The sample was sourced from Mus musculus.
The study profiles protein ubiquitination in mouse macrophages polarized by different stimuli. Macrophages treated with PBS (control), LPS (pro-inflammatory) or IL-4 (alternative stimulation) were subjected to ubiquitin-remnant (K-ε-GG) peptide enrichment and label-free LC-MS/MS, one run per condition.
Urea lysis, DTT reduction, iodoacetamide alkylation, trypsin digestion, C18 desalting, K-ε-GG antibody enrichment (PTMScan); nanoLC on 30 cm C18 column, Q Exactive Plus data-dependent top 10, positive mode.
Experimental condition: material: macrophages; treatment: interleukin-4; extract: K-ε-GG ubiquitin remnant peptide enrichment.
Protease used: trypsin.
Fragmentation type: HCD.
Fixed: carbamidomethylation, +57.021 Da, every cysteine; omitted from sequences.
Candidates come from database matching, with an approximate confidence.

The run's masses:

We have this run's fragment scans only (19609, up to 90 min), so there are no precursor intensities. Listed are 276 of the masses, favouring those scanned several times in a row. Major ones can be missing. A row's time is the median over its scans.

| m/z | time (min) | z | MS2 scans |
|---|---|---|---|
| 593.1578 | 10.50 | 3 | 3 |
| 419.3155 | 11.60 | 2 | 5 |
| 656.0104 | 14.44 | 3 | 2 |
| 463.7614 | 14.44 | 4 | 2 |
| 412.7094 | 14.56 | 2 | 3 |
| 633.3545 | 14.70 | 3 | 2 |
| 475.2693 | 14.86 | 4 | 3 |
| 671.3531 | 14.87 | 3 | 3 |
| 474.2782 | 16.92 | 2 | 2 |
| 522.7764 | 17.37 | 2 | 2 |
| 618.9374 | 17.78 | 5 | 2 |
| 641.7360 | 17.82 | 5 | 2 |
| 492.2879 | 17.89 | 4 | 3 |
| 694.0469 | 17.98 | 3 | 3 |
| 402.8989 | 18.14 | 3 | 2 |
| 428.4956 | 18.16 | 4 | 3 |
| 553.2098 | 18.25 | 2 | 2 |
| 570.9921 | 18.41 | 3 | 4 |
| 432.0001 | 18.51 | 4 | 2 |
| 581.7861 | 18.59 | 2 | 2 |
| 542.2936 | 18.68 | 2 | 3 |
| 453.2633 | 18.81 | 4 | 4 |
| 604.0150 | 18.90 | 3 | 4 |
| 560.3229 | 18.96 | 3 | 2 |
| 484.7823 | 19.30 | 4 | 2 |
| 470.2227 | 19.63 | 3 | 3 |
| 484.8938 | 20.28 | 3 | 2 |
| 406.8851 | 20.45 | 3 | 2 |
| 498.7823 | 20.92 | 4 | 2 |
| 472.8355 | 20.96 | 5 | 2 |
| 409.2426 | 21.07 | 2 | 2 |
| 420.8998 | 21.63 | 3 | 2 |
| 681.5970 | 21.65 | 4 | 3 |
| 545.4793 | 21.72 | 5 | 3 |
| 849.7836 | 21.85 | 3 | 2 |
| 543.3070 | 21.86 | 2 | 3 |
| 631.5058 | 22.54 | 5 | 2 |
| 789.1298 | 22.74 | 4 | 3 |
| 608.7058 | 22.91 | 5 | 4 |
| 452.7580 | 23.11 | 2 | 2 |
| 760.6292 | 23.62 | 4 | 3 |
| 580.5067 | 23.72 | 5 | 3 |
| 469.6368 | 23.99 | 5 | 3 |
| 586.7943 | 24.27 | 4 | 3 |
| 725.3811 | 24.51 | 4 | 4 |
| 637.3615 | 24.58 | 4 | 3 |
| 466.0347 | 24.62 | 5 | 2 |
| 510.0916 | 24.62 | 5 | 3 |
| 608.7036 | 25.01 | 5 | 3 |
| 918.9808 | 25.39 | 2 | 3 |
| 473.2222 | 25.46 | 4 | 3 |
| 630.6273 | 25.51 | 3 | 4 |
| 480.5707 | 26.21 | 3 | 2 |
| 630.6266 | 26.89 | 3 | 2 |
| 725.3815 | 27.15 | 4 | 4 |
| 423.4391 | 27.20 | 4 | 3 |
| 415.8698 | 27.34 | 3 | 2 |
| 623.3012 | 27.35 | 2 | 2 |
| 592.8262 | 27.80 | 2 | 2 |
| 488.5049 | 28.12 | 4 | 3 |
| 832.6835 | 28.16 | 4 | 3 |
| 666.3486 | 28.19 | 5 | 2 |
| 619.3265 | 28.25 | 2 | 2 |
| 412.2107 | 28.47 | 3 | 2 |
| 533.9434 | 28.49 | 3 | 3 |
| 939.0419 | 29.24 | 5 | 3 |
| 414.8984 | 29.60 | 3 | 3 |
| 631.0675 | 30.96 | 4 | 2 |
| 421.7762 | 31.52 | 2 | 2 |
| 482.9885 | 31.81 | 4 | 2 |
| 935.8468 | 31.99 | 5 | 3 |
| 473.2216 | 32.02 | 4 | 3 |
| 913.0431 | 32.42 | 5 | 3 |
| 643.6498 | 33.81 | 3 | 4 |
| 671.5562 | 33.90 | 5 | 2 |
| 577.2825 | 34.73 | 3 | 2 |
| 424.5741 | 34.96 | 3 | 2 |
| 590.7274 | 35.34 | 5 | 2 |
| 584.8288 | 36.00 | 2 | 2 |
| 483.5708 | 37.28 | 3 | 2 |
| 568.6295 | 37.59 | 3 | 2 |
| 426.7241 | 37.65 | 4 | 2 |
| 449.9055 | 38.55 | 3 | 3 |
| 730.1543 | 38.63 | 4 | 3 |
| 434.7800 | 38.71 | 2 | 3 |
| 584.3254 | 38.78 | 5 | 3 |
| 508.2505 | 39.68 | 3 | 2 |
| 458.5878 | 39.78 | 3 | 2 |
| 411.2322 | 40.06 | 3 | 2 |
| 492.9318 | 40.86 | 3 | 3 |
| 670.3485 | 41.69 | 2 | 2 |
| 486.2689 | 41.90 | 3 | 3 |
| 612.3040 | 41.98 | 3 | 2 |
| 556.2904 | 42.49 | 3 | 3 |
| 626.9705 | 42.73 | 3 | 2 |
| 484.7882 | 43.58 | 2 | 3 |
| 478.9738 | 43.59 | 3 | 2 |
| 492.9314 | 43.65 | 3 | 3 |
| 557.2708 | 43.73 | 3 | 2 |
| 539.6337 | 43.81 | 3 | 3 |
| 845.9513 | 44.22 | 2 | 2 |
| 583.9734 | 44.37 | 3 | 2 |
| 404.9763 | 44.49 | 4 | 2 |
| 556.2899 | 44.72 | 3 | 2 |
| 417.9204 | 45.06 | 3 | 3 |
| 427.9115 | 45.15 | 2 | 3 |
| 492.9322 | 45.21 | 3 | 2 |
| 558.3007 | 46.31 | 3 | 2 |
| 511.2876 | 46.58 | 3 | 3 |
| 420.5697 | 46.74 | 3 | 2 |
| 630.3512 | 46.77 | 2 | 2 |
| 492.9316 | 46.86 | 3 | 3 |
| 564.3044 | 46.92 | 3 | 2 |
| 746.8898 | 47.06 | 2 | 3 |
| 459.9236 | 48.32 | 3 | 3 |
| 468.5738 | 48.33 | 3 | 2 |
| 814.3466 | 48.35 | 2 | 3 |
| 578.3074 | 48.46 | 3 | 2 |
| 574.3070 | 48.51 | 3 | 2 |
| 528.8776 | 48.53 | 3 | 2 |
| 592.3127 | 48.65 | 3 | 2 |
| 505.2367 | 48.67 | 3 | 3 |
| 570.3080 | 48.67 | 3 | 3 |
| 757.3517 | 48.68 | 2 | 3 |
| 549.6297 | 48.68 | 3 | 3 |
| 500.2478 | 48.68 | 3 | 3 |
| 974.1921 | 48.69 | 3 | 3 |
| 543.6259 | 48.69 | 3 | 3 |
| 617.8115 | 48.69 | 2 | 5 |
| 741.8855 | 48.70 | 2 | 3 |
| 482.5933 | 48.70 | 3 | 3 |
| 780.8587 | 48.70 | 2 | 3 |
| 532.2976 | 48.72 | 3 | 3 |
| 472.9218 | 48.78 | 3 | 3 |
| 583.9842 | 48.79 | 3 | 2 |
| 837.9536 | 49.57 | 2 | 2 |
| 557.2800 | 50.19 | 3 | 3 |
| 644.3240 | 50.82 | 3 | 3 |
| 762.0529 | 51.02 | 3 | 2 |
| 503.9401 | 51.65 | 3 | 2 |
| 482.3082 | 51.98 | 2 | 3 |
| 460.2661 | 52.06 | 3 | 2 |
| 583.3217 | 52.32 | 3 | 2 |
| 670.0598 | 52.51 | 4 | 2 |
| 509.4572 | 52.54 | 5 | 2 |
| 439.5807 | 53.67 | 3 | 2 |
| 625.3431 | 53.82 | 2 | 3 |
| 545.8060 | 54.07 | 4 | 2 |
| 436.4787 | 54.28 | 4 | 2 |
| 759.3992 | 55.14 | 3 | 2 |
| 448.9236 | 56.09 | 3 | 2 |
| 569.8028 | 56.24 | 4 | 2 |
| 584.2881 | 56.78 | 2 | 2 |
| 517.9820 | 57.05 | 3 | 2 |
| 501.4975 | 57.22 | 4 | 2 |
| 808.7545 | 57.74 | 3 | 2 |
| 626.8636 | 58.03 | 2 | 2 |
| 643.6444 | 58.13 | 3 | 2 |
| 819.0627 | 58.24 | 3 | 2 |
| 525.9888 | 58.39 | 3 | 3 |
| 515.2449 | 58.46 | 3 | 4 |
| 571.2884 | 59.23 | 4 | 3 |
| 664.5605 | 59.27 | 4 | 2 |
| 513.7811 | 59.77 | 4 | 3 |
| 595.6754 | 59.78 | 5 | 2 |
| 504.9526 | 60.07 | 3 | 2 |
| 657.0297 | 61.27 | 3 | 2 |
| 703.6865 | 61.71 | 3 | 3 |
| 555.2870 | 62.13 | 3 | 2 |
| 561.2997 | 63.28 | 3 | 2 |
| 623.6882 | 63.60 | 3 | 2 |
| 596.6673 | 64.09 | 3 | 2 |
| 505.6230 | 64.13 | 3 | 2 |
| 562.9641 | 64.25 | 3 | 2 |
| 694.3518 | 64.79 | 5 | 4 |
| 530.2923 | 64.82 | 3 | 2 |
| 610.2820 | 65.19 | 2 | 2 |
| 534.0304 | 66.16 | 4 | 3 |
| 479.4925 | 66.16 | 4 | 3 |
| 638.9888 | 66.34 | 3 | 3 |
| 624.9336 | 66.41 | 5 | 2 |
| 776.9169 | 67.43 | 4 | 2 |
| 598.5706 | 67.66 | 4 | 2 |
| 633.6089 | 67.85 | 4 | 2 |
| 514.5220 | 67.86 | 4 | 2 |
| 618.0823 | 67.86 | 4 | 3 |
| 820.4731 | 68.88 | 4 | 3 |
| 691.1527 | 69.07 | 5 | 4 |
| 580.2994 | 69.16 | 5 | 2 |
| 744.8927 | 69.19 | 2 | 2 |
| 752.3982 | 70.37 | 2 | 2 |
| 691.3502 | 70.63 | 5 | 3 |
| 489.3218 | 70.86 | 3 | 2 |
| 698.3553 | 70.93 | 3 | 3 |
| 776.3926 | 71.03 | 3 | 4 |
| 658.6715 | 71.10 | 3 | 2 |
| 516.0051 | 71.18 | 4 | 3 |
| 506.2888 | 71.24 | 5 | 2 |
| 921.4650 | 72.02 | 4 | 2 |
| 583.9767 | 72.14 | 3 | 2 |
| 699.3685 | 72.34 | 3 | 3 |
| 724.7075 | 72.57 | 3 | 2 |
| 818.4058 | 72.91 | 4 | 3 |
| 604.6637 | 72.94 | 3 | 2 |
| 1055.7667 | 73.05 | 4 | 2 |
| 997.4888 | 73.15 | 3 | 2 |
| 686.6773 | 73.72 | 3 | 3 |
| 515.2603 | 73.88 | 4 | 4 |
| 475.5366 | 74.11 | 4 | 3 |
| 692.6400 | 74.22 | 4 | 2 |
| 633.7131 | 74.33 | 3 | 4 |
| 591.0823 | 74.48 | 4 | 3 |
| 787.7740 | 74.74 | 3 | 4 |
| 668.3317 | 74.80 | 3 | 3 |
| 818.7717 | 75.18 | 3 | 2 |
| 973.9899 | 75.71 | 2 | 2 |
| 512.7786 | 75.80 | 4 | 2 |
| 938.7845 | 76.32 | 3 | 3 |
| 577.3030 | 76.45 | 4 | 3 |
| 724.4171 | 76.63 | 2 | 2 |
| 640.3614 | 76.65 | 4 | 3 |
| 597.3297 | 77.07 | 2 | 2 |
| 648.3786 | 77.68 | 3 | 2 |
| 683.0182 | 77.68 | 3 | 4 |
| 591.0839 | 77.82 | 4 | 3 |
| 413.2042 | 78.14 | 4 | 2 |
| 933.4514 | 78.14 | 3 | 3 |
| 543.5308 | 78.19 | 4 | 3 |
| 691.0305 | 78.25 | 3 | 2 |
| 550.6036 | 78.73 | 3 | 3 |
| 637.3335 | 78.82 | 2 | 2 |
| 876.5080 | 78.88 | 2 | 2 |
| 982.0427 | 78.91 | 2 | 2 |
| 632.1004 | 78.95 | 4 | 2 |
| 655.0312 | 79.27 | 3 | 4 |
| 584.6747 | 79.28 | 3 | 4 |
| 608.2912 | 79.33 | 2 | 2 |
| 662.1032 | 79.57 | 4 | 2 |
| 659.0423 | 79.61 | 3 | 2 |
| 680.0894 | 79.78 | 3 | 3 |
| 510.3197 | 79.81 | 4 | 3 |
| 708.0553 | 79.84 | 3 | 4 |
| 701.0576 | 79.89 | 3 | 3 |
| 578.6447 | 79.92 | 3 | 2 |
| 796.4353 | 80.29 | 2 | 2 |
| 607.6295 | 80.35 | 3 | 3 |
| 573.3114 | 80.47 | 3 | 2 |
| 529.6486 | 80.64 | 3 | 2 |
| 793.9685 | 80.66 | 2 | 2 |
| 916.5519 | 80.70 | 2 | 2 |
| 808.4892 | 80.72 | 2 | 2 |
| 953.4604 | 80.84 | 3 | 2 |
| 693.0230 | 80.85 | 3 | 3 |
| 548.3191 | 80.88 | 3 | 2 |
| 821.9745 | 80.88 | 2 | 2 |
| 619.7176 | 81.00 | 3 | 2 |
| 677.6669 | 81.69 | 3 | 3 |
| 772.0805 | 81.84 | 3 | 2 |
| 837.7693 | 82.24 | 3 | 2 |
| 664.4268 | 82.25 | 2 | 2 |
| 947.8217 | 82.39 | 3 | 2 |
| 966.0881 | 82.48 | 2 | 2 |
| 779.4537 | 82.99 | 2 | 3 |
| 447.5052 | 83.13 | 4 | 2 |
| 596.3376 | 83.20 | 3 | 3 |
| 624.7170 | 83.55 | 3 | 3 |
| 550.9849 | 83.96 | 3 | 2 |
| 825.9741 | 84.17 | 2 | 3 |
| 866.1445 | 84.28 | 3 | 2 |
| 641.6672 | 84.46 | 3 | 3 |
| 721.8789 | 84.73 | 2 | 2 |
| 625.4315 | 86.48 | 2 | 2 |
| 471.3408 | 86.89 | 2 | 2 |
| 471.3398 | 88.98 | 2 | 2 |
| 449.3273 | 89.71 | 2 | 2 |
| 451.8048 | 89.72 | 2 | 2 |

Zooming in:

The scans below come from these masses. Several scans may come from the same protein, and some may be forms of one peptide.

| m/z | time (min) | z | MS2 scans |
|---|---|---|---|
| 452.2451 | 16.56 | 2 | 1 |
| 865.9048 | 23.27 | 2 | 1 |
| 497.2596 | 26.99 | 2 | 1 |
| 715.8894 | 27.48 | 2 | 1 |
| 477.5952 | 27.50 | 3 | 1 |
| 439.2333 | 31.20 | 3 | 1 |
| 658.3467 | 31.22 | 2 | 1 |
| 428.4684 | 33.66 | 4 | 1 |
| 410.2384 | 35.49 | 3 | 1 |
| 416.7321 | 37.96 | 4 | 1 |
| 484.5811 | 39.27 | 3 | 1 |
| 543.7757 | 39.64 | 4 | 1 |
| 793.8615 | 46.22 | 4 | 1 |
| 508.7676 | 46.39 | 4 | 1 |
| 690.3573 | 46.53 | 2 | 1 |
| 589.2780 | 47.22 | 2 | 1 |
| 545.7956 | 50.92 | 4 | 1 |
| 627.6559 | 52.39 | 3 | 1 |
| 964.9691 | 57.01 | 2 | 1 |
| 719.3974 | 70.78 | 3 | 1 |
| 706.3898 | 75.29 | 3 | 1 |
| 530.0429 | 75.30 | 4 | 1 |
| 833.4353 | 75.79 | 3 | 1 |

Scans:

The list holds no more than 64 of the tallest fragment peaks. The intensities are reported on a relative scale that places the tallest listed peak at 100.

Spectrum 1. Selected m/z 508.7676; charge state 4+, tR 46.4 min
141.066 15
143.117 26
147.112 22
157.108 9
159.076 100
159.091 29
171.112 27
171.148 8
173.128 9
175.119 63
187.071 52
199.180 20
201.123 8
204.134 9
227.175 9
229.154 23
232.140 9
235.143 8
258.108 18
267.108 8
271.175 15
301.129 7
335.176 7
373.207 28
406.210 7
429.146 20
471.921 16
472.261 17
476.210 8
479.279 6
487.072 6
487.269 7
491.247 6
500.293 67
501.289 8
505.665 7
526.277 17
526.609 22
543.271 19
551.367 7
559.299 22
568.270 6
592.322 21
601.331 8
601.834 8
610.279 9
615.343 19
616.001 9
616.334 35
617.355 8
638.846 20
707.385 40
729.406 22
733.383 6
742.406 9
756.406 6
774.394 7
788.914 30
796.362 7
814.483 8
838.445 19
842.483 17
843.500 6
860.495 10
Peptide call: DAAVVYHK[GG]LHQLHAMGK
Estimated confidence: 99%
Source protein: Sterol regulatory element-binding protein 1 (Srebf1, Q9WTN3)
Ions assigned:
* 147.112 = y1
* 204.134 = y2
* 335.176 = y3
* 406.210 = y4
* 543.271 = y5
* 638.846 = y10²⁺
* 707.385 = y11²⁺
* 471.921 = y11³⁺
* 788.914 = y12²⁺
* 526.277 = y12³⁺
* 838.445 = y13²⁺
* 559.299 = y13³⁺
* 592.322 = y14³⁺
* 616.001 = y15³⁺
* 187.071 = b2
* 258.108 = b3
* 491.247 = b8-NH3²⁺
* 159.076 = a2
* 526.609 = y12³⁺ 13C

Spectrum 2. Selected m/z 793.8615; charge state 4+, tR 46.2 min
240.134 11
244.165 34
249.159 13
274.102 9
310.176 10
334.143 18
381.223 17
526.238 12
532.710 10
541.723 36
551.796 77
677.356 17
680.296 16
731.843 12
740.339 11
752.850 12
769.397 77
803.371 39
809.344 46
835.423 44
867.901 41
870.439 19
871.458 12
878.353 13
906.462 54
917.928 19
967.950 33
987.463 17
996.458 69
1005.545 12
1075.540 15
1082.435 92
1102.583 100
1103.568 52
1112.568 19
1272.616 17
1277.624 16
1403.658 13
Peptide call: GLGHEADESADVGTVETTMCK[GG]TPYQHPK
Estimated confidence: 99%
Source protein: Interferon gamma inducible protein 47 (Ifi47, Q99M59)
Ions assigned:
* 244.165 = y2
* 381.223 = y3
* 769.397 = y6
* 870.439 = y7
* 1112.568 = y8
* 1272.616 = y9
* 1403.658 = y10
* 752.850 = y11²⁺
* 803.371 = y12²⁺
* 867.901 = y13²⁺
* 967.950 = y15²⁺
* 996.458 = y16²⁺
* 680.296 = b7
* 809.344 = b8
* 1082.435 = b11
* 541.723 = b11²⁺
* 987.463 = y16-H2O²⁺
* 878.353 = b9-H2O
* 532.710 = b11-H2O²⁺
* 274.102 = int. SAD
* 334.143 = int. TTM
* 526.238 = int. PYQH

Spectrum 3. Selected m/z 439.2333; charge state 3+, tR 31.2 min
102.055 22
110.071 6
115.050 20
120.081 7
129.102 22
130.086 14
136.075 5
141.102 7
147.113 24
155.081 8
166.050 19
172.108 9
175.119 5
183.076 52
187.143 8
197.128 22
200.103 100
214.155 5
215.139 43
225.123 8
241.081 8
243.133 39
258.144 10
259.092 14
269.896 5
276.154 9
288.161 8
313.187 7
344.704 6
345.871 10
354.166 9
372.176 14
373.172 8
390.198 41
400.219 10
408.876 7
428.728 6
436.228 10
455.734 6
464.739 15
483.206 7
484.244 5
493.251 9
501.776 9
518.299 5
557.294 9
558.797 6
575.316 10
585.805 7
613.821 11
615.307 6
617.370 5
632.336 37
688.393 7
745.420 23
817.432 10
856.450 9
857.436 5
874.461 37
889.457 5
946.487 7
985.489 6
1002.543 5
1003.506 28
Peptide call: AQIEELK[GG]NEK
Estimated confidence: 99%
Source protein: Cyclic AMP-dependent transcription factor ATF-3 (Atf3, Q60765)
Ions assigned:
* 147.113 = y1
* 276.154 = y2
* 390.198 = y3
* 632.336 = y4
* 745.420 = y5
* 874.461 = y6
* 1003.506 = y7
* 558.797 = y8²⁺
* 200.103 = b2
* 313.187 = b3
* 129.102 = y1-H2O
* 130.086 = y1-NH3
* 258.144 = y2-H2O
* 373.172 = y3-NH3
* 615.307 = y4-NH3
* 856.450 = y6-H2O
* 857.436 = y6-NH3
* 428.728 = y6-H2O²⁺
* 985.489 = y7-H2O
* 493.251 = y7-H2O²⁺
* 613.821 = y9-H2O²⁺
* 183.076 = b2-NH3
* 172.108 = a2
* 215.139 = int. IE-CO
* 225.123 = int. IE-H2O
* 241.081 = int. EE-H2O
* 243.133 = int. IE
* 259.092 = int. EE
* 354.166 = int. IEE-H2O
* 372.176 = int. IEE
* 102.055 = immonium E

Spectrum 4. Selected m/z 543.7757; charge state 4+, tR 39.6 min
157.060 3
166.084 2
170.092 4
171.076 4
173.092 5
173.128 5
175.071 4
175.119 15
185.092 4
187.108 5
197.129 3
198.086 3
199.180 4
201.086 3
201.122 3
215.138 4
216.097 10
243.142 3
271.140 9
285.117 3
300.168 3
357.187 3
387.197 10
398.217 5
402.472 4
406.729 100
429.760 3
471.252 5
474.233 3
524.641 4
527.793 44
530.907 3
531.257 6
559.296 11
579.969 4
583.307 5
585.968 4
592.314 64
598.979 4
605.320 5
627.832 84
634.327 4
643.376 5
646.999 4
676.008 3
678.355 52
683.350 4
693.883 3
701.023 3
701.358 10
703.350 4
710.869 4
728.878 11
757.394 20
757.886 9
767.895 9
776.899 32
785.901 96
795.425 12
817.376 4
Peptide call: AGSSGK[GG]GGTTAELEPRPTWR
Estimated confidence: 99%
Source protein: Sterol regulatory element-binding protein 1 (Srebf1, Q9WTN3)
Ions assigned:
* 175.119 = y1
* 559.296 = y4
* 406.729 = y6²⁺
* 471.252 = y7²⁺
* 527.793 = y8²⁺
* 592.314 = y9²⁺
* 627.832 = y10²⁺
* 678.355 = y11²⁺
* 728.878 = y12²⁺
* 757.394 = y13²⁺
* 785.901 = y14²⁺
* 701.023 = y19³⁺
* 216.097 = b3
* 817.376 = b9
* 795.425 = y6-NH3
* 398.217 = y6-NH3²⁺
* 583.307 = y9-H2O²⁺
* 776.899 = y14-H2O²⁺
* 198.086 = b3-H2O
* 285.117 = b4-H2O
* 157.060 = int. SS-H2O
* 173.092 = int. TA
* 175.071 = int. SS
* 201.086 = int. AE
* 300.168 = int. GK[GG]
* 357.187 = int. GK[GG]G
* 387.197 = int. SGK[GG]
* 474.233 = int. SSGK[GG]

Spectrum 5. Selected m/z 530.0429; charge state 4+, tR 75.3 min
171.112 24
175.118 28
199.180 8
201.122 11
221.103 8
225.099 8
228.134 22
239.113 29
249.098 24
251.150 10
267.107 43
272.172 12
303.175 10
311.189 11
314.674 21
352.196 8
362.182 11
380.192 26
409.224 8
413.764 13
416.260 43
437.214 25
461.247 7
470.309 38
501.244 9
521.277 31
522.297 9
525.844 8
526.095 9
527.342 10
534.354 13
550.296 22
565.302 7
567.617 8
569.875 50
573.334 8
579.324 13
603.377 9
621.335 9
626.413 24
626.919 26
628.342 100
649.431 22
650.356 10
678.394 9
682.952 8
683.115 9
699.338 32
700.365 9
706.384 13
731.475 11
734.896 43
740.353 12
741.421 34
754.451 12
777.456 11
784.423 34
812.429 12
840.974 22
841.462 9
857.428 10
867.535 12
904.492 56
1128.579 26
Peptide call: AVEHLVGGLLSHYLPDLQR
Estimated confidence: 99%
Source protein: Biogenesis of lysosome-related organelles complex 1 subunit 6 (Bloc1s6, Q9R0C0)
Ions assigned:
* 175.118 = y1
* 303.175 = y2
* 416.260 = y3
* 628.342 = y5
* 314.674 = y5²⁺
* 741.421 = y6
* 904.492 = y7
* 521.277 = y8²⁺
* 1128.579 = y9
* 621.335 = y10²⁺
* 734.896 = y13²⁺
* 784.423 = y14²⁺
* 840.974 = y15²⁺
* 171.112 = b2
* 437.214 = b4
* 550.296 = b5
* 706.384 = b7
* 678.394 = a7
* 201.122 = int. LS
* 225.099 = int. SH
* 228.134 = int. GGL
* 239.113 = int. EH-CO
* 249.098 = int. EH-H2O
* 251.150 = int. HL
* 267.107 = int. EH
* 362.182 = int. EHL-H2O
* 380.192 = int. EHL
* 501.244 = int. LSHY

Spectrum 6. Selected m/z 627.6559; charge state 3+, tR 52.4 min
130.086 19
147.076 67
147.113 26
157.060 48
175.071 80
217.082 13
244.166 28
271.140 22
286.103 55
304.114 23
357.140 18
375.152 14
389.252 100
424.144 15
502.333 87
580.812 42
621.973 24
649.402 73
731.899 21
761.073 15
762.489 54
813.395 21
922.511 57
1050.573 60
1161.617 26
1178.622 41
Peptide call: SSEAASGIQQCLFLK[GG]K
Estimated confidence: 99%
Source protein: E3 ubiquitin-protein ligase TRIM32 (Trim32, Q8CH72)
Ions assigned:
* 147.113 = y1
* 389.252 = y2
* 502.333 = y3
* 649.402 = y4
* 762.489 = y5
* 922.511 = y6
* 1050.573 = y7
* 1178.622 = y8
* 175.071 = b2
* 304.114 = b3
* 375.152 = b4
* 130.086 = y1-NH3
* 1161.617 = y8-NH3
* 157.060 = b2-H2O
* 286.103 = b3-H2O
* 357.140 = b4-H2O
* 147.076 = a2
* 621.973 = precursor-NH3³⁺
* 217.082 = int. SE

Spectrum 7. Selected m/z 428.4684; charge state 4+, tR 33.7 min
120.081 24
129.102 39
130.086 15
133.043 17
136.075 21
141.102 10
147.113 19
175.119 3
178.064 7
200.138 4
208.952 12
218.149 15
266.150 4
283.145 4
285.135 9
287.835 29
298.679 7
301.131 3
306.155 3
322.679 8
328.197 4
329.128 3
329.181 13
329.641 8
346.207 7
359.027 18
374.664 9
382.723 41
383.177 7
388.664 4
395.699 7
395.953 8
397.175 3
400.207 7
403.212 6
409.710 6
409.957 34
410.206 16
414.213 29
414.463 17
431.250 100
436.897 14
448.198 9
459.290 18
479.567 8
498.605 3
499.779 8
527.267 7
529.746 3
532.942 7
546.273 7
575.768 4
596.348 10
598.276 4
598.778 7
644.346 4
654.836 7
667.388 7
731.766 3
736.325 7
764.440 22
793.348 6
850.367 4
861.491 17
Peptide call: CK[GG]YFHPPAHLQAK
Estimated confidence: 99%
Source protein: Muscleblind-like protein 1 (Mbnl1, Q9JKP5) (or a close relative)
Ions assigned:
* 147.113 = y1
* 218.149 = y2
* 346.207 = y3
* 459.290 = y4
* 596.348 = y5
* 298.679 = y5²⁺
* 667.388 = y6
* 764.440 = y7
* 382.723 = y7²⁺
* 861.491 = y8
* 431.250 = y8²⁺
* 287.835 = y8³⁺
* 499.779 = y9²⁺
* 436.897 = y11³⁺
* 850.367 = b5
* 129.102 = y1-H2O
* 130.086 = y1-NH3
* 200.138 = y2-H2O
* 328.197 = y3-H2O
* 329.181 = y3-NH3
* 133.043 = a1
* 266.150 = int. PPA
* 285.135 = int. FH
* 306.155 = int. PAH
* 448.198 = int. YFH
* 644.346 = int. PPAHLQ
* 120.081 = immonium F
* 136.075 = immonium Y

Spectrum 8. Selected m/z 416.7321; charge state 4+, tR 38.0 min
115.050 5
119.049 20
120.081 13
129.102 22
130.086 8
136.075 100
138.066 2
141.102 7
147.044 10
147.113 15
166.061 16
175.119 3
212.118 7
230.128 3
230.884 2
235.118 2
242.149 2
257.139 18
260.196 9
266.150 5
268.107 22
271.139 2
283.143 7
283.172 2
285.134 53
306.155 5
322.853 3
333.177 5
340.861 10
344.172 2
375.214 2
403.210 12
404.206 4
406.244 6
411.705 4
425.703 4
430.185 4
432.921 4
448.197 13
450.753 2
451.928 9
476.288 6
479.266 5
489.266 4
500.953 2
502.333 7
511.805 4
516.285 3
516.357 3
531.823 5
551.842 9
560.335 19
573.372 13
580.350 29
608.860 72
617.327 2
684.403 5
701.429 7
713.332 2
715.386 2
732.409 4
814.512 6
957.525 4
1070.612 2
Peptide call: YFHPPAHLQAK[GG]IK
Estimated confidence: 99%
Source protein: Muscleblind-like protein 1 (Mbnl1, Q9JKP5) (or a close relative)
Ions assigned:
* 147.113 = y1
* 260.196 = y2
* 502.333 = y3
* 573.372 = y4
* 701.429 = y5
* 814.512 = y6
* 476.288 = y7²⁺
* 511.805 = y8²⁺
* 560.335 = y9²⁺
* 608.860 = y10²⁺
* 406.244 = y10³⁺
* 451.928 = y11³⁺
* 500.953 = y12³⁺
* 448.197 = b3
* 713.332 = b6
* 425.703 = b7²⁺
* 129.102 = y1-H2O
* 130.086 = y1-NH3
* 684.403 = y5-NH3
* 430.185 = b3-H2O
* 283.143 = a2
* 235.118 = int. HP
* 242.149 = int. LQ
* 257.139 = int. FH-CO
* 266.150 = int. PPA
* 285.134 = int. FH
* 306.155 = int. PAH
* 403.210 = int. HPPA
* 120.081 = immonium F
* 136.075 = immonium Y

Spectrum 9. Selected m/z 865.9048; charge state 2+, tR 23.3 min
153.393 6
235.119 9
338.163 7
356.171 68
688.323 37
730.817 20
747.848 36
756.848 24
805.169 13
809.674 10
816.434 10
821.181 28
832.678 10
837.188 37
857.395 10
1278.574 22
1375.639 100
Peptide call: FAHPSK[GG]SCQVENGR
Estimated confidence: 60%
Source protein: Muscleblind-like protein 1 (Mbnl1, Q9JKP5), if the peptide is right
Ions assigned:
* 1278.574 = y10
* 1375.639 = y11
* 688.323 = y11²⁺
* 756.848 = y12²⁺
* 356.171 = b3
* 747.848 = y12-H2O²⁺
* 338.163 = b3-H2O
* 857.395 = precursor-NH3²⁺
* 235.119 = int. HP

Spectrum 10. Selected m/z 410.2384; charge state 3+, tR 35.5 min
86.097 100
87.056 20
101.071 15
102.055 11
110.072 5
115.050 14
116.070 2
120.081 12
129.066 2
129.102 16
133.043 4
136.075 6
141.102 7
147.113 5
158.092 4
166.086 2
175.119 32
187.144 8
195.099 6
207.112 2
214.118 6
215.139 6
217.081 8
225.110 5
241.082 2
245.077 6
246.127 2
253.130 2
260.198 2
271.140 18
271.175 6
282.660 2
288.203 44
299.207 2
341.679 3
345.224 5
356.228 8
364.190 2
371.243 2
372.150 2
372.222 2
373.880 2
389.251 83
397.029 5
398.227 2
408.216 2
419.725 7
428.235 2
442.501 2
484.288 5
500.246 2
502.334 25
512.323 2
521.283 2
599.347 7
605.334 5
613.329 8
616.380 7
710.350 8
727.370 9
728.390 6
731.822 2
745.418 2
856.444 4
Peptide call: LK[GG]QENLTLR
Estimated confidence: 99%
Source protein: Sterol regulatory element-binding protein 1 (Srebf1, Q9WTN3)
Ions assigned:
* 175.119 = y1
* 288.203 = y2
* 389.251 = y3
* 502.334 = y4
* 616.380 = y5
* 745.418 = y6
* 356.228 = b2
* 484.288 = b3
* 613.329 = b4
* 727.370 = b5
* 364.190 = b5²⁺
* 158.092 = y1-NH3
* 271.175 = y2-NH3
* 371.243 = y3-H2O
* 372.222 = y3-NH3
* 599.347 = y5-NH3
* 728.390 = y6-NH3
* 856.444 = y7-NH3
* 428.235 = y7-H2O²⁺
* 710.350 = b5-NH3
* 187.144 = int. LT-CO
* 215.139 = int. LT
* 372.150 = int. QEN
* 500.246 = int. K[GG]QE
* 86.097 = immonium L/I
* 87.056 = immonium N
* 101.071 = immonium Q
* 102.055 = immonium E

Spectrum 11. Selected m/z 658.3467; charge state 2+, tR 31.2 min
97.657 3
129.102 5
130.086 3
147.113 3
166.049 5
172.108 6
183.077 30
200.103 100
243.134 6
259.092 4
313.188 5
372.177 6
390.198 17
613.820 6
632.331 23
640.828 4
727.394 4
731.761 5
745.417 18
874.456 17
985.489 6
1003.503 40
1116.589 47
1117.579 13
Same neutral mass as scan 3, at another charge and at about the same time. The peaks in common include scan 3's b2, b3, y1, y3, y4, y5, y6 and y7.
Peptide call: AQIEELK[GG]NEK
Estimated confidence: 99%
Source protein: Cyclic AMP-dependent transcription factor ATF-3 (Atf3, Q60765)
Ions assigned:
* 147.113 = y1
* 390.198 = y3
* 632.331 = y4
* 745.417 = y5
* 874.456 = y6
* 1003.503 = y7
* 1116.589 = y8
* 200.103 = b2
* 313.188 = b3
* 129.102 = y1-H2O
* 130.086 = y1-NH3
* 985.489 = y7-H2O
* 613.820 = y9-H2O²⁺
* 183.077 = b2-NH3
* 172.108 = a2
* 243.134 = int. IE
* 259.092 = int. EE
* 372.177 = int. IEE

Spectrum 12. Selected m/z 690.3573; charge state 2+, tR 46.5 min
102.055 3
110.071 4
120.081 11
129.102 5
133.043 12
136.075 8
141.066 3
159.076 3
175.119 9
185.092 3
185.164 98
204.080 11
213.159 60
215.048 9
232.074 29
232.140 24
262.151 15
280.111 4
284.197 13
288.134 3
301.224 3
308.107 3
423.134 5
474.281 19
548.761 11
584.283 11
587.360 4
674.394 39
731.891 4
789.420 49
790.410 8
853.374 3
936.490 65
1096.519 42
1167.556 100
Peptide call: VIACFDSLK[GG]GR
Estimated confidence: 99%
Source protein: Muscleblind-like protein 1 (Mbnl1, Q9JKP5) (or a close relative)
Ions assigned:
* 175.119 = y1
* 232.140 = y2
* 474.281 = y3
* 587.360 = y4
* 674.394 = y5
* 789.420 = y6
* 936.490 = y7
* 1096.519 = y8
* 548.761 = y8²⁺
* 1167.556 = y9
* 584.283 = y9²⁺
* 213.159 = b2
* 284.197 = b3
* 185.164 = a2
* 204.080 = int. AC-CO
* 232.074 = int. AC
* 280.111 = int. CF-CO
* 308.107 = int. CF
* 423.134 = int. CFD
* 120.081 = immonium F
* 133.043 = immonium C(cam)

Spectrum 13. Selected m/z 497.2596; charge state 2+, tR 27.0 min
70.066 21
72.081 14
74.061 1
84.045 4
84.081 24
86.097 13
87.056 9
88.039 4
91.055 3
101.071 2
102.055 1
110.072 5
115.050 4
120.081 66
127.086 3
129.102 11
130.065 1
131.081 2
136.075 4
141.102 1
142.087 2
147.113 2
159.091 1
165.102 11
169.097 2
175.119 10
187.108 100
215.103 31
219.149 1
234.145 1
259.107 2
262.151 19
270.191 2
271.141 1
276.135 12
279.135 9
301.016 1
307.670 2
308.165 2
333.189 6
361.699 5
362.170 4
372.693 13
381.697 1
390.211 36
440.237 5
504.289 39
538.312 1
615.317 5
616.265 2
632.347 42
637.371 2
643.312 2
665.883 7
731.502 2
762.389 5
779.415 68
Peptide call: DVFQK[GG]SR
Estimated confidence: 99%
Source protein: TAF6-like RNA polymerase II p300/CBP-associated factor-associated factor 65 kDa subunit 6L (Taf6l, Q8R2K4)
Ions assigned:
* 175.119 = y1
* 262.151 = y2
* 504.289 = y3
* 632.347 = y4
* 779.415 = y5
* 390.211 = y5²⁺
* 215.103 = b2
* 362.170 = b3
* 615.317 = y4-NH3
* 307.670 = y4-H2O²⁺
* 308.165 = y4-NH3²⁺
* 762.389 = y5-NH3
* 381.697 = y5-NH3²⁺
* 88.039 = a1
* 187.108 = a2
* 276.135 = int. FQ
* 72.081 = immonium V
* 84.045 = immonium Q-NH3
* 101.071 = immonium Q
* 120.081 = immonium F

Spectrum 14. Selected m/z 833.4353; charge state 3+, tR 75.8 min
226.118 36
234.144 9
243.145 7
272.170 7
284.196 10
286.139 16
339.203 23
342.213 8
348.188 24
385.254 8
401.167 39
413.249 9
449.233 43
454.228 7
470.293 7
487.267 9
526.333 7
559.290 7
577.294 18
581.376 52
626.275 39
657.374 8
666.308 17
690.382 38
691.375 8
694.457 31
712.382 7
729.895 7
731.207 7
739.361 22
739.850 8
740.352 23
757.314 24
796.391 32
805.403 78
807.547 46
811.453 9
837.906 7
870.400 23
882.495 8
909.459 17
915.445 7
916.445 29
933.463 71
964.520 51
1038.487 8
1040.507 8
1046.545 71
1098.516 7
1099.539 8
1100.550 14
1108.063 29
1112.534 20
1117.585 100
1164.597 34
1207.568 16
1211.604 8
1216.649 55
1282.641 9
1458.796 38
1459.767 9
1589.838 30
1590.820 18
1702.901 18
Peptide call: AVLGDDPQLMK[GG]VALQDLQTNSK
Estimated confidence: 99%
Source protein: TAF6-like RNA polymerase II p300/CBP-associated factor-associated factor 65 kDa subunit 6L (Taf6l, Q8R2K4)
Ions assigned:
* 234.144 = y2
* 348.188 = y3
* 449.233 = y4
* 577.294 = y5
* 690.382 = y6
* 805.403 = y7
* 933.463 = y8
* 1046.545 = y9
* 1117.585 = y10
* 559.290 = y10²⁺
* 1216.649 = y11
* 1458.796 = y12
* 729.895 = y12²⁺
* 1589.838 = y13
* 1702.901 = y14
* 964.520 = y16²⁺
* 1108.063 = y19²⁺
* 1164.597 = y20²⁺
* 284.196 = b3
* 796.391 = b8
* 909.459 = b9
* 1040.507 = b10
* 1282.641 = b11
* 915.445 = y8-H2O
* 916.445 = y8-NH3
* 1100.550 = y10-NH3
* 1099.539 = y19-NH3²⁺
* 226.118 = int. PQ
* 286.139 = int. LGD
* 339.203 = int. PQL
* 342.213 = int. K[GG]V
* 401.167 = int. LGDD
* 413.249 = int. K[GG]VA
* 454.228 = int. DPQL
* 487.267 = int. LMK[GG]
* 526.333 = int. K[GG]VAL
* 712.382 = int. PQLMK[GG]
* 811.453 = int. PQLMK[GG]V

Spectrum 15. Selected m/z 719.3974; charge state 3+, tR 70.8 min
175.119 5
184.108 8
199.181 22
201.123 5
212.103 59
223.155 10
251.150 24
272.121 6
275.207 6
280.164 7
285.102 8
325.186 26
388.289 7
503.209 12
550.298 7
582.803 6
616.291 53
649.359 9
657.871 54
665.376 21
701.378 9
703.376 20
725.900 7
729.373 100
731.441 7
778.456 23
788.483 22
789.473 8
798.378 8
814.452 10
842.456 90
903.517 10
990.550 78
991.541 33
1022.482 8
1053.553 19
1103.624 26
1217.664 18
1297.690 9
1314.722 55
Peptide call: HM[Oxidation]FALLLPNISDASIELKK
Estimated confidence: 99%
Source protein: Interferon gamma inducible protein 47 (Ifi47, Q99M59)
Ions assigned:
* 275.207 = y2
* 388.289 = y3
* 788.483 = y7
* 903.517 = y8
* 990.550 = y9
* 1103.624 = y10
* 1217.664 = y11
* 1314.722 = y12
* 657.871 = y12²⁺
* 285.102 = b2
* 503.209 = b4
* 616.291 = b5
* 729.373 = b6
* 842.456 = b7
* 1053.553 = b9
* 1297.690 = y12-NH3
* 649.359 = y12-NH3²⁺
* 665.376 = b6-CH4SO
* 778.456 = b7-CH4SO
* 701.378 = a6
* 184.108 = int. PN-CO
* 201.123 = int. IS
* 212.103 = int. PN
* 325.186 = int. LPN

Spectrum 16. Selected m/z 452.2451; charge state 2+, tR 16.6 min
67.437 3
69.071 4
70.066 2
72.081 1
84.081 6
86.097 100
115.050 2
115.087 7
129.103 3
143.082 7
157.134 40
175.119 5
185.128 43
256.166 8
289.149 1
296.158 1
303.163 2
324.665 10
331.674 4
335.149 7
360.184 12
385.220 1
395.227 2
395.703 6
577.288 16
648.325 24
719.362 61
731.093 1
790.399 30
Peptide call: IAAAK[GG]CR
Estimated confidence: 98%
Source protein: Cyclic AMP-dependent transcription factor ATF-3 (Atf3, Q60765) (or a close relative)
Ions assigned:
* 175.119 = y1
* 335.149 = y2
* 577.288 = y3
* 648.325 = y4
* 324.665 = y4²⁺
* 719.362 = y5
* 360.184 = y5²⁺
* 790.399 = y6
* 395.703 = y6²⁺
* 185.128 = b2
* 256.166 = b3
* 157.134 = a2
* 115.087 = int. AA-CO
* 143.082 = int. AA
* 385.220 = int. AAK[GG]
* 86.097 = immonium L/I

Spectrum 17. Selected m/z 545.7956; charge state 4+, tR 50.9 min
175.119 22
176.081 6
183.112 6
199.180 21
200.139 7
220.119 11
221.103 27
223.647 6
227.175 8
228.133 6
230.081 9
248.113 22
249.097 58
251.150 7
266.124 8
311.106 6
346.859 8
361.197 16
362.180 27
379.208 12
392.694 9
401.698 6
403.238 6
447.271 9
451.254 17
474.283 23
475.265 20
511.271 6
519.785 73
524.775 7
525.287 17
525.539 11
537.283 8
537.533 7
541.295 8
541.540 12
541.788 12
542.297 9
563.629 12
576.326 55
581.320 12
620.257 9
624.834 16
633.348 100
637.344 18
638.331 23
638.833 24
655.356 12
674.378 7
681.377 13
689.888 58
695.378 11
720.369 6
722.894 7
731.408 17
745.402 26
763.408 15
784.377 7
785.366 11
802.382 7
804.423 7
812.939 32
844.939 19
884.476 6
Peptide call: QHLIYM[Oxidation]LNLHRPTCIVR
Estimated confidence: 99%
Source protein: Cyclic AMP-dependent transcription factor ATF-3 (Atf3, Q60765)
Ions assigned:
* 175.119 = y1
* 745.402 = y6
* 451.254 = y7²⁺
* 519.785 = y8²⁺
* 346.859 = y8³⁺
* 576.326 = y9²⁺
* 633.348 = y10²⁺
* 689.888 = y11²⁺
* 763.408 = y12²⁺
* 844.939 = y13²⁺
* 563.629 = y13³⁺
* 266.124 = b2
* 379.208 = b3
* 655.356 = b5
* 401.698 = b6²⁺
* 884.476 = y7-NH3
* 511.271 = y8-NH3²⁺
* 624.834 = y10-NH3²⁺
* 681.377 = y11-NH3²⁺
* 731.408 = y12-CH4SO²⁺
* 812.939 = y13-CH4SO²⁺
* 248.113 = b2-H2O
* 249.097 = b2-NH3
* 361.197 = b3-H2O
* 362.180 = b3-NH3
* 474.283 = b4-H2O
* 475.265 = b4-NH3
* 637.344 = b5-H2O
* 638.331 = b5-NH3
* 784.377 = b6-H2O
* 785.366 = b6-NH3
* 392.694 = b6-H2O²⁺
* 541.295 = precursor-H2O⁴⁺
* 541.540 = precursor-NH3⁴⁺
* 199.180 = int. LI-CO
* 200.139 = int. LN-CO
* 227.175 = int. LI
* 228.133 = int. LN
* 251.150 = int. HL
* 311.106 = int. YM[Oxidation]
* 541.788 = precursor-NH3⁴⁺ 13C

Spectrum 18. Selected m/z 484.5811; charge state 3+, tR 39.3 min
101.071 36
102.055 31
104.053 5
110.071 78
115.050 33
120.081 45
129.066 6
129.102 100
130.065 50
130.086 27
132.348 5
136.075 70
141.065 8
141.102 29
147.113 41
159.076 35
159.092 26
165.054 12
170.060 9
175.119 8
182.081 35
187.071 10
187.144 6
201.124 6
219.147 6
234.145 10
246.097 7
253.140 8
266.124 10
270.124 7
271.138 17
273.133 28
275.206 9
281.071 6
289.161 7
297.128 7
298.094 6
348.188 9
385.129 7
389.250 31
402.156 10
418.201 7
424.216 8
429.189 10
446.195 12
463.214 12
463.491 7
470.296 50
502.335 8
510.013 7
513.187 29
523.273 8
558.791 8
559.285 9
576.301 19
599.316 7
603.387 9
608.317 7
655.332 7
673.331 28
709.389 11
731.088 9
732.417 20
Peptide call: NWQYQETIK[GG]K
Estimated confidence: 99%
Source protein: 26S proteasome non-ATPase regulatory subunit 6 (Psmd6, Q99JI4)
Ions assigned:
* 147.113 = y1
* 389.250 = y2
* 502.335 = y3
* 603.387 = y4
* 576.301 = y8²⁺
* 429.189 = b3
* 129.102 = y1-H2O
* 130.086 = y1-NH3
* 273.133 = a2
* 101.071 = immonium Q
* 102.055 = immonium E
* 136.075 = immonium Y
* 159.092 = immonium W

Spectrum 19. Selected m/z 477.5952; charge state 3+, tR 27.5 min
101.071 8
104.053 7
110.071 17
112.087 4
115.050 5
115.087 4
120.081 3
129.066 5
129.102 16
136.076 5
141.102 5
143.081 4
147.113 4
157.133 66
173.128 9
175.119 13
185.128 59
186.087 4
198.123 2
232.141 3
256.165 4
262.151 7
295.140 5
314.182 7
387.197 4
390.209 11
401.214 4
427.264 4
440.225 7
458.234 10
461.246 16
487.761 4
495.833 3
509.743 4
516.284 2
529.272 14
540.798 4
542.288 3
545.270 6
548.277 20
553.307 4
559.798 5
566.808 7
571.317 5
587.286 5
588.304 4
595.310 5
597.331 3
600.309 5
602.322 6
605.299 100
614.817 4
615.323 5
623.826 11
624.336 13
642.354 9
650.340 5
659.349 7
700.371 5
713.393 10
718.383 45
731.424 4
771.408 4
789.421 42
Peptide call: LAAGSK[GG]ALGSAQSR
Estimated confidence: 99%
Source protein: Sterol regulatory element-binding protein 1 (Srebf1, Q9WTN3)
Ions assigned:
* 175.119 = y1
* 262.151 = y2
* 390.209 = y3
* 461.246 = y4
* 548.277 = y5
* 605.299 = y6
* 718.383 = y7
* 789.421 = y8
* 516.284 = y9²⁺
* 559.798 = y10²⁺
* 588.304 = y11²⁺
* 623.826 = y12²⁺
* 659.349 = y13²⁺
* 185.128 = b2
* 256.165 = b3
* 642.354 = b6
* 713.393 = b7
* 587.286 = y6-H2O
* 700.371 = y7-H2O
* 771.408 = y8-H2O
* 614.817 = y12-H2O²⁺
* 650.340 = y13-H2O²⁺
* 157.133 = a2
* 115.087 = int. AA-CO
* 129.066 = int. AG
* 143.081 = int. AA
* 314.182 = int. K[GG]A
* 387.197 = int. GSK[GG]
* 401.214 = int. SK[GG]A
* 427.264 = int. K[GG]AL
* 458.234 = int. AGSK[GG]
* 101.071 = immonium Q
* 112.087 = immonium R-NH3
* 615.323 = y12-H2O²⁺ 13C

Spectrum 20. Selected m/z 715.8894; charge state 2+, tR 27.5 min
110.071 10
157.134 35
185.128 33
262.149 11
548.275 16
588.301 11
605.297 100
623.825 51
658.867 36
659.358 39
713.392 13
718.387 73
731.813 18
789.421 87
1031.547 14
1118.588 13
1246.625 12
Same neutral mass as scan 19, in a different charge state and at about the same time. Recurring here: scan 19's y2, y5, y6, y7, y8, y11²⁺, y12²⁺ and y13²⁺.
Peptide call: LAAGSK[GG]ALGSAQSR
Estimated confidence: 99%
Source protein: Sterol regulatory element-binding protein 1 (Srebf1, Q9WTN3)
Ions assigned:
* 262.149 = y2
* 548.275 = y5
* 605.297 = y6
* 718.387 = y7
* 789.421 = y8
* 1031.547 = y9
* 1118.588 = y10
* 588.301 = y11²⁺
* 1246.625 = y12
* 623.825 = y12²⁺
* 659.358 = y13²⁺
* 185.128 = b2
* 713.392 = b7
* 157.134 = a2

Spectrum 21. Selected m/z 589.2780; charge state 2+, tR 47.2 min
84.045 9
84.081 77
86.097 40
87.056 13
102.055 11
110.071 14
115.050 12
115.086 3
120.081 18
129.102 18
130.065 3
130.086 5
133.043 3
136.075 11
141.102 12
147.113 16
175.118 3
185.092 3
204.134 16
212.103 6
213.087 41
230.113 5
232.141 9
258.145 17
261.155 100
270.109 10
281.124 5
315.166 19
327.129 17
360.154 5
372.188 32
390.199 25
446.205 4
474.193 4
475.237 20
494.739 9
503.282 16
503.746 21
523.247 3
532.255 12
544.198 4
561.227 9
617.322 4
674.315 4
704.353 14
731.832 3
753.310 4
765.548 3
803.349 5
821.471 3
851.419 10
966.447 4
Peptide call: NPDEGEK[GG]FK
Estimated confidence: 60%
Source protein: DnaJ homolog subfamily A member 4 (Dnaja4, Q9JMC3), if the peptide is right
Ions assigned:
* 147.113 = y1
* 851.419 = y6
* 966.447 = y7
* 532.255 = y8²⁺
* 212.103 = b2
* 327.129 = b3
* 129.102 = y1-H2O
* 130.086 = y1-NH3
* 523.247 = y8-H2O²⁺
* 87.056 = a1
* 84.045 = immonium E-H2O
* 84.081 = immonium K-NH3
* 102.055 = immonium E
* 120.081 = immonium F

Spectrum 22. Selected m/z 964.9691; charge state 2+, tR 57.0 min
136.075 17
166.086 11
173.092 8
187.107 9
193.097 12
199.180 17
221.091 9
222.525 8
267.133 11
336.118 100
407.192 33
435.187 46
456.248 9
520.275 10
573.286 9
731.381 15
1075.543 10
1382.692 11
Peptide call: unassigned

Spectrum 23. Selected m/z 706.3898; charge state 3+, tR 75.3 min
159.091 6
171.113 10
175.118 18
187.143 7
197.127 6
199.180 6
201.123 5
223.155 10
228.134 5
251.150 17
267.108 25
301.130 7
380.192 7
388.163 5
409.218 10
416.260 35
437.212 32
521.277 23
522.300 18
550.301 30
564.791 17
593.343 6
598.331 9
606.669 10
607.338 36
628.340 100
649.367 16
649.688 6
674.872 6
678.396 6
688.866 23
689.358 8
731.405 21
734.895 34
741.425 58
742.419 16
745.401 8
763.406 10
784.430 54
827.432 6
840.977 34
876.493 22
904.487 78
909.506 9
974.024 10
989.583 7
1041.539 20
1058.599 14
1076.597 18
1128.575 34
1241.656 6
The same neutral mass as scan 5, at another charge and at about the same time. Shared peaks include scan 5's y5, y6, y7, y8²⁺, y9, y13²⁺, y14²⁺ and y15²⁺.
Peptide call: AVEHLVGGLLSHYLPDLQR
Estimated confidence: 99%
Source protein: Biogenesis of lysosome-related organelles complex 1 subunit 6 (Bloc1s6, Q9R0C0)
Ions assigned:
* 175.118 = y1
* 416.260 = y3
* 628.340 = y5
* 741.425 = y6
* 904.487 = y7
* 1041.539 = y8
* 521.277 = y8²⁺
* 1128.575 = y9
* 564.791 = y9²⁺
* 1241.656 = y10
* 734.895 = y13²⁺
* 784.430 = y14²⁺
* 840.977 = y15²⁺
* 909.506 = y16²⁺
* 606.669 = y16³⁺
* 974.024 = y17²⁺
* 649.688 = y17³⁺
* 171.113 = b2
* 437.212 = b4
* 550.301 = b5
* 649.367 = b6
* 763.406 = b8
* 876.493 = b9
* 989.583 = b10
* 1076.597 = b11
* 607.338 = b12²⁺
* 688.866 = b13²⁺
* 745.401 = b14²⁺
* 1058.599 = b11-H2O
* 598.331 = b12-H2O²⁺
* 409.218 = a4
* 522.300 = a5
* 201.123 = int. LS
* 223.155 = int. HL-CO
* 228.134 = int. GGL
* 251.150 = int. HL
* 267.108 = int. EH
* 301.130 = int. HY
* 380.192 = int. EHL
* 388.163 = int. SHY

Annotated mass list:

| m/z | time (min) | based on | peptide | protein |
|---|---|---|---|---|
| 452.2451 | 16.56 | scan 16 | IAAAK[GG]CR | Atf3 (or a close relative) |
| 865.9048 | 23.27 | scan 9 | FAHPSK[GG]SCQVENGR (uncertain) | Mbnl1, if the peptide is right |
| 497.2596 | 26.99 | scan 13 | DVFQK[GG]SR | Taf6l |
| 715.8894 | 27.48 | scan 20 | LAAGSK[GG]ALGSAQSR | Srebf1 |
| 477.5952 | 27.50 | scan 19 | LAAGSK[GG]ALGSAQSR | Srebf1 |
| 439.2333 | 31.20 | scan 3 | AQIEELK[GG]NEK | Atf3 |
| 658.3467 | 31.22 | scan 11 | AQIEELK[GG]NEK | Atf3 |
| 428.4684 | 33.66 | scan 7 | CK[GG]YFHPPAHLQAK | Mbnl1 (or a close relative) |
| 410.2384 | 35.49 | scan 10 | LK[GG]QENLTLR | Srebf1 |
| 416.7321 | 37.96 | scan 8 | YFHPPAHLQAK[GG]IK | Mbnl1 (or a close relative) |
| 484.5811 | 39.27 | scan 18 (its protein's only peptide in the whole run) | NWQYQETIK[GG]K | Psmd6 (rests on one peptide) |
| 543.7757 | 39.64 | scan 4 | AGSSGK[GG]GGTTAELEPRPTWR | Srebf1 |
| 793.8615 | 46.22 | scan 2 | GLGHEADESADVGTVETTMCK[GG]TPYQHPK | Ifi47 |
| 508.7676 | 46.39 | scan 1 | DAAVVYHK[GG]LHQLHAMGK | Srebf1 |
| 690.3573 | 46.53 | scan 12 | VIACFDSLK[GG]GR | Mbnl1 (or a close relative) |
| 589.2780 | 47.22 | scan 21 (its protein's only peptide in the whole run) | NPDEGEK[GG]FK (uncertain) | Dnaja4, if the peptide is right (rests on one peptide) |
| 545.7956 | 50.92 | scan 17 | QHLIYM[Oxidation]LNLHRPTCIVR | Atf3 |
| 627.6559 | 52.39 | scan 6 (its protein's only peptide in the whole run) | SSEAASGIQQCLFLK[GG]K | Trim32 (rests on one peptide) |
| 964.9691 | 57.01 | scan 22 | unassigned | - |
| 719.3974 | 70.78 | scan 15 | HM[Oxidation]FALLLPNISDASIELKK | Ifi47 |
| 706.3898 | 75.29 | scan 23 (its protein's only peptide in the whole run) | AVEHLVGGLLSHYLPDLQR | Bloc1s6 (rests on one peptide) |
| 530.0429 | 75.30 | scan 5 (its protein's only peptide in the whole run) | AVEHLVGGLLSHYLPDLQR | Bloc1s6 (rests on one peptide) |
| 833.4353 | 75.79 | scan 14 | AVLGDDPQLMK[GG]VALQDLQTNSK | Taf6l |

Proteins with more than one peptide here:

- Scans 1, 4, 10, 19 and 20: 4 peptides of Sterol regulatory element-binding protein 1 (Srebf1, Q9WTN3). These scans cover residues 302-315, 374-382, 657-673 and 1052-1071 of its 1134 residues.
- Scans 2 and 15: 2 peptides of Interferon gamma inducible protein 47 (Ifi47, Q99M59). These scans cover residues 96-123 and 262-280 of its 420 residues.
- Scans 3, 11, 16 and 17: 3 peptides of Cyclic AMP-dependent transcription factor ATF-3 (Atf3, Q60765). These scans cover residues 98-104 and 130-156 of its 181 residues. 1 of the peptides could also come from a close relative.
- Scans 7, 8 and 12: 3 peptides of Muscleblind-like protein 1 (Mbnl1, Q9JKP5). These scans cover residues 50-60 and 233-247 of its 341 residues. Each could also come from a close relative. Scan 9 may belong here too.
- Scans 13 and 14: 2 peptides of TAF6-like RNA polymerase II p300/CBP-associated factor-associated factor 65 kDa subunit 6L (Taf6l, Q8R2K4). These scans cover residues 167-188 and 539-545 of its 616 residues.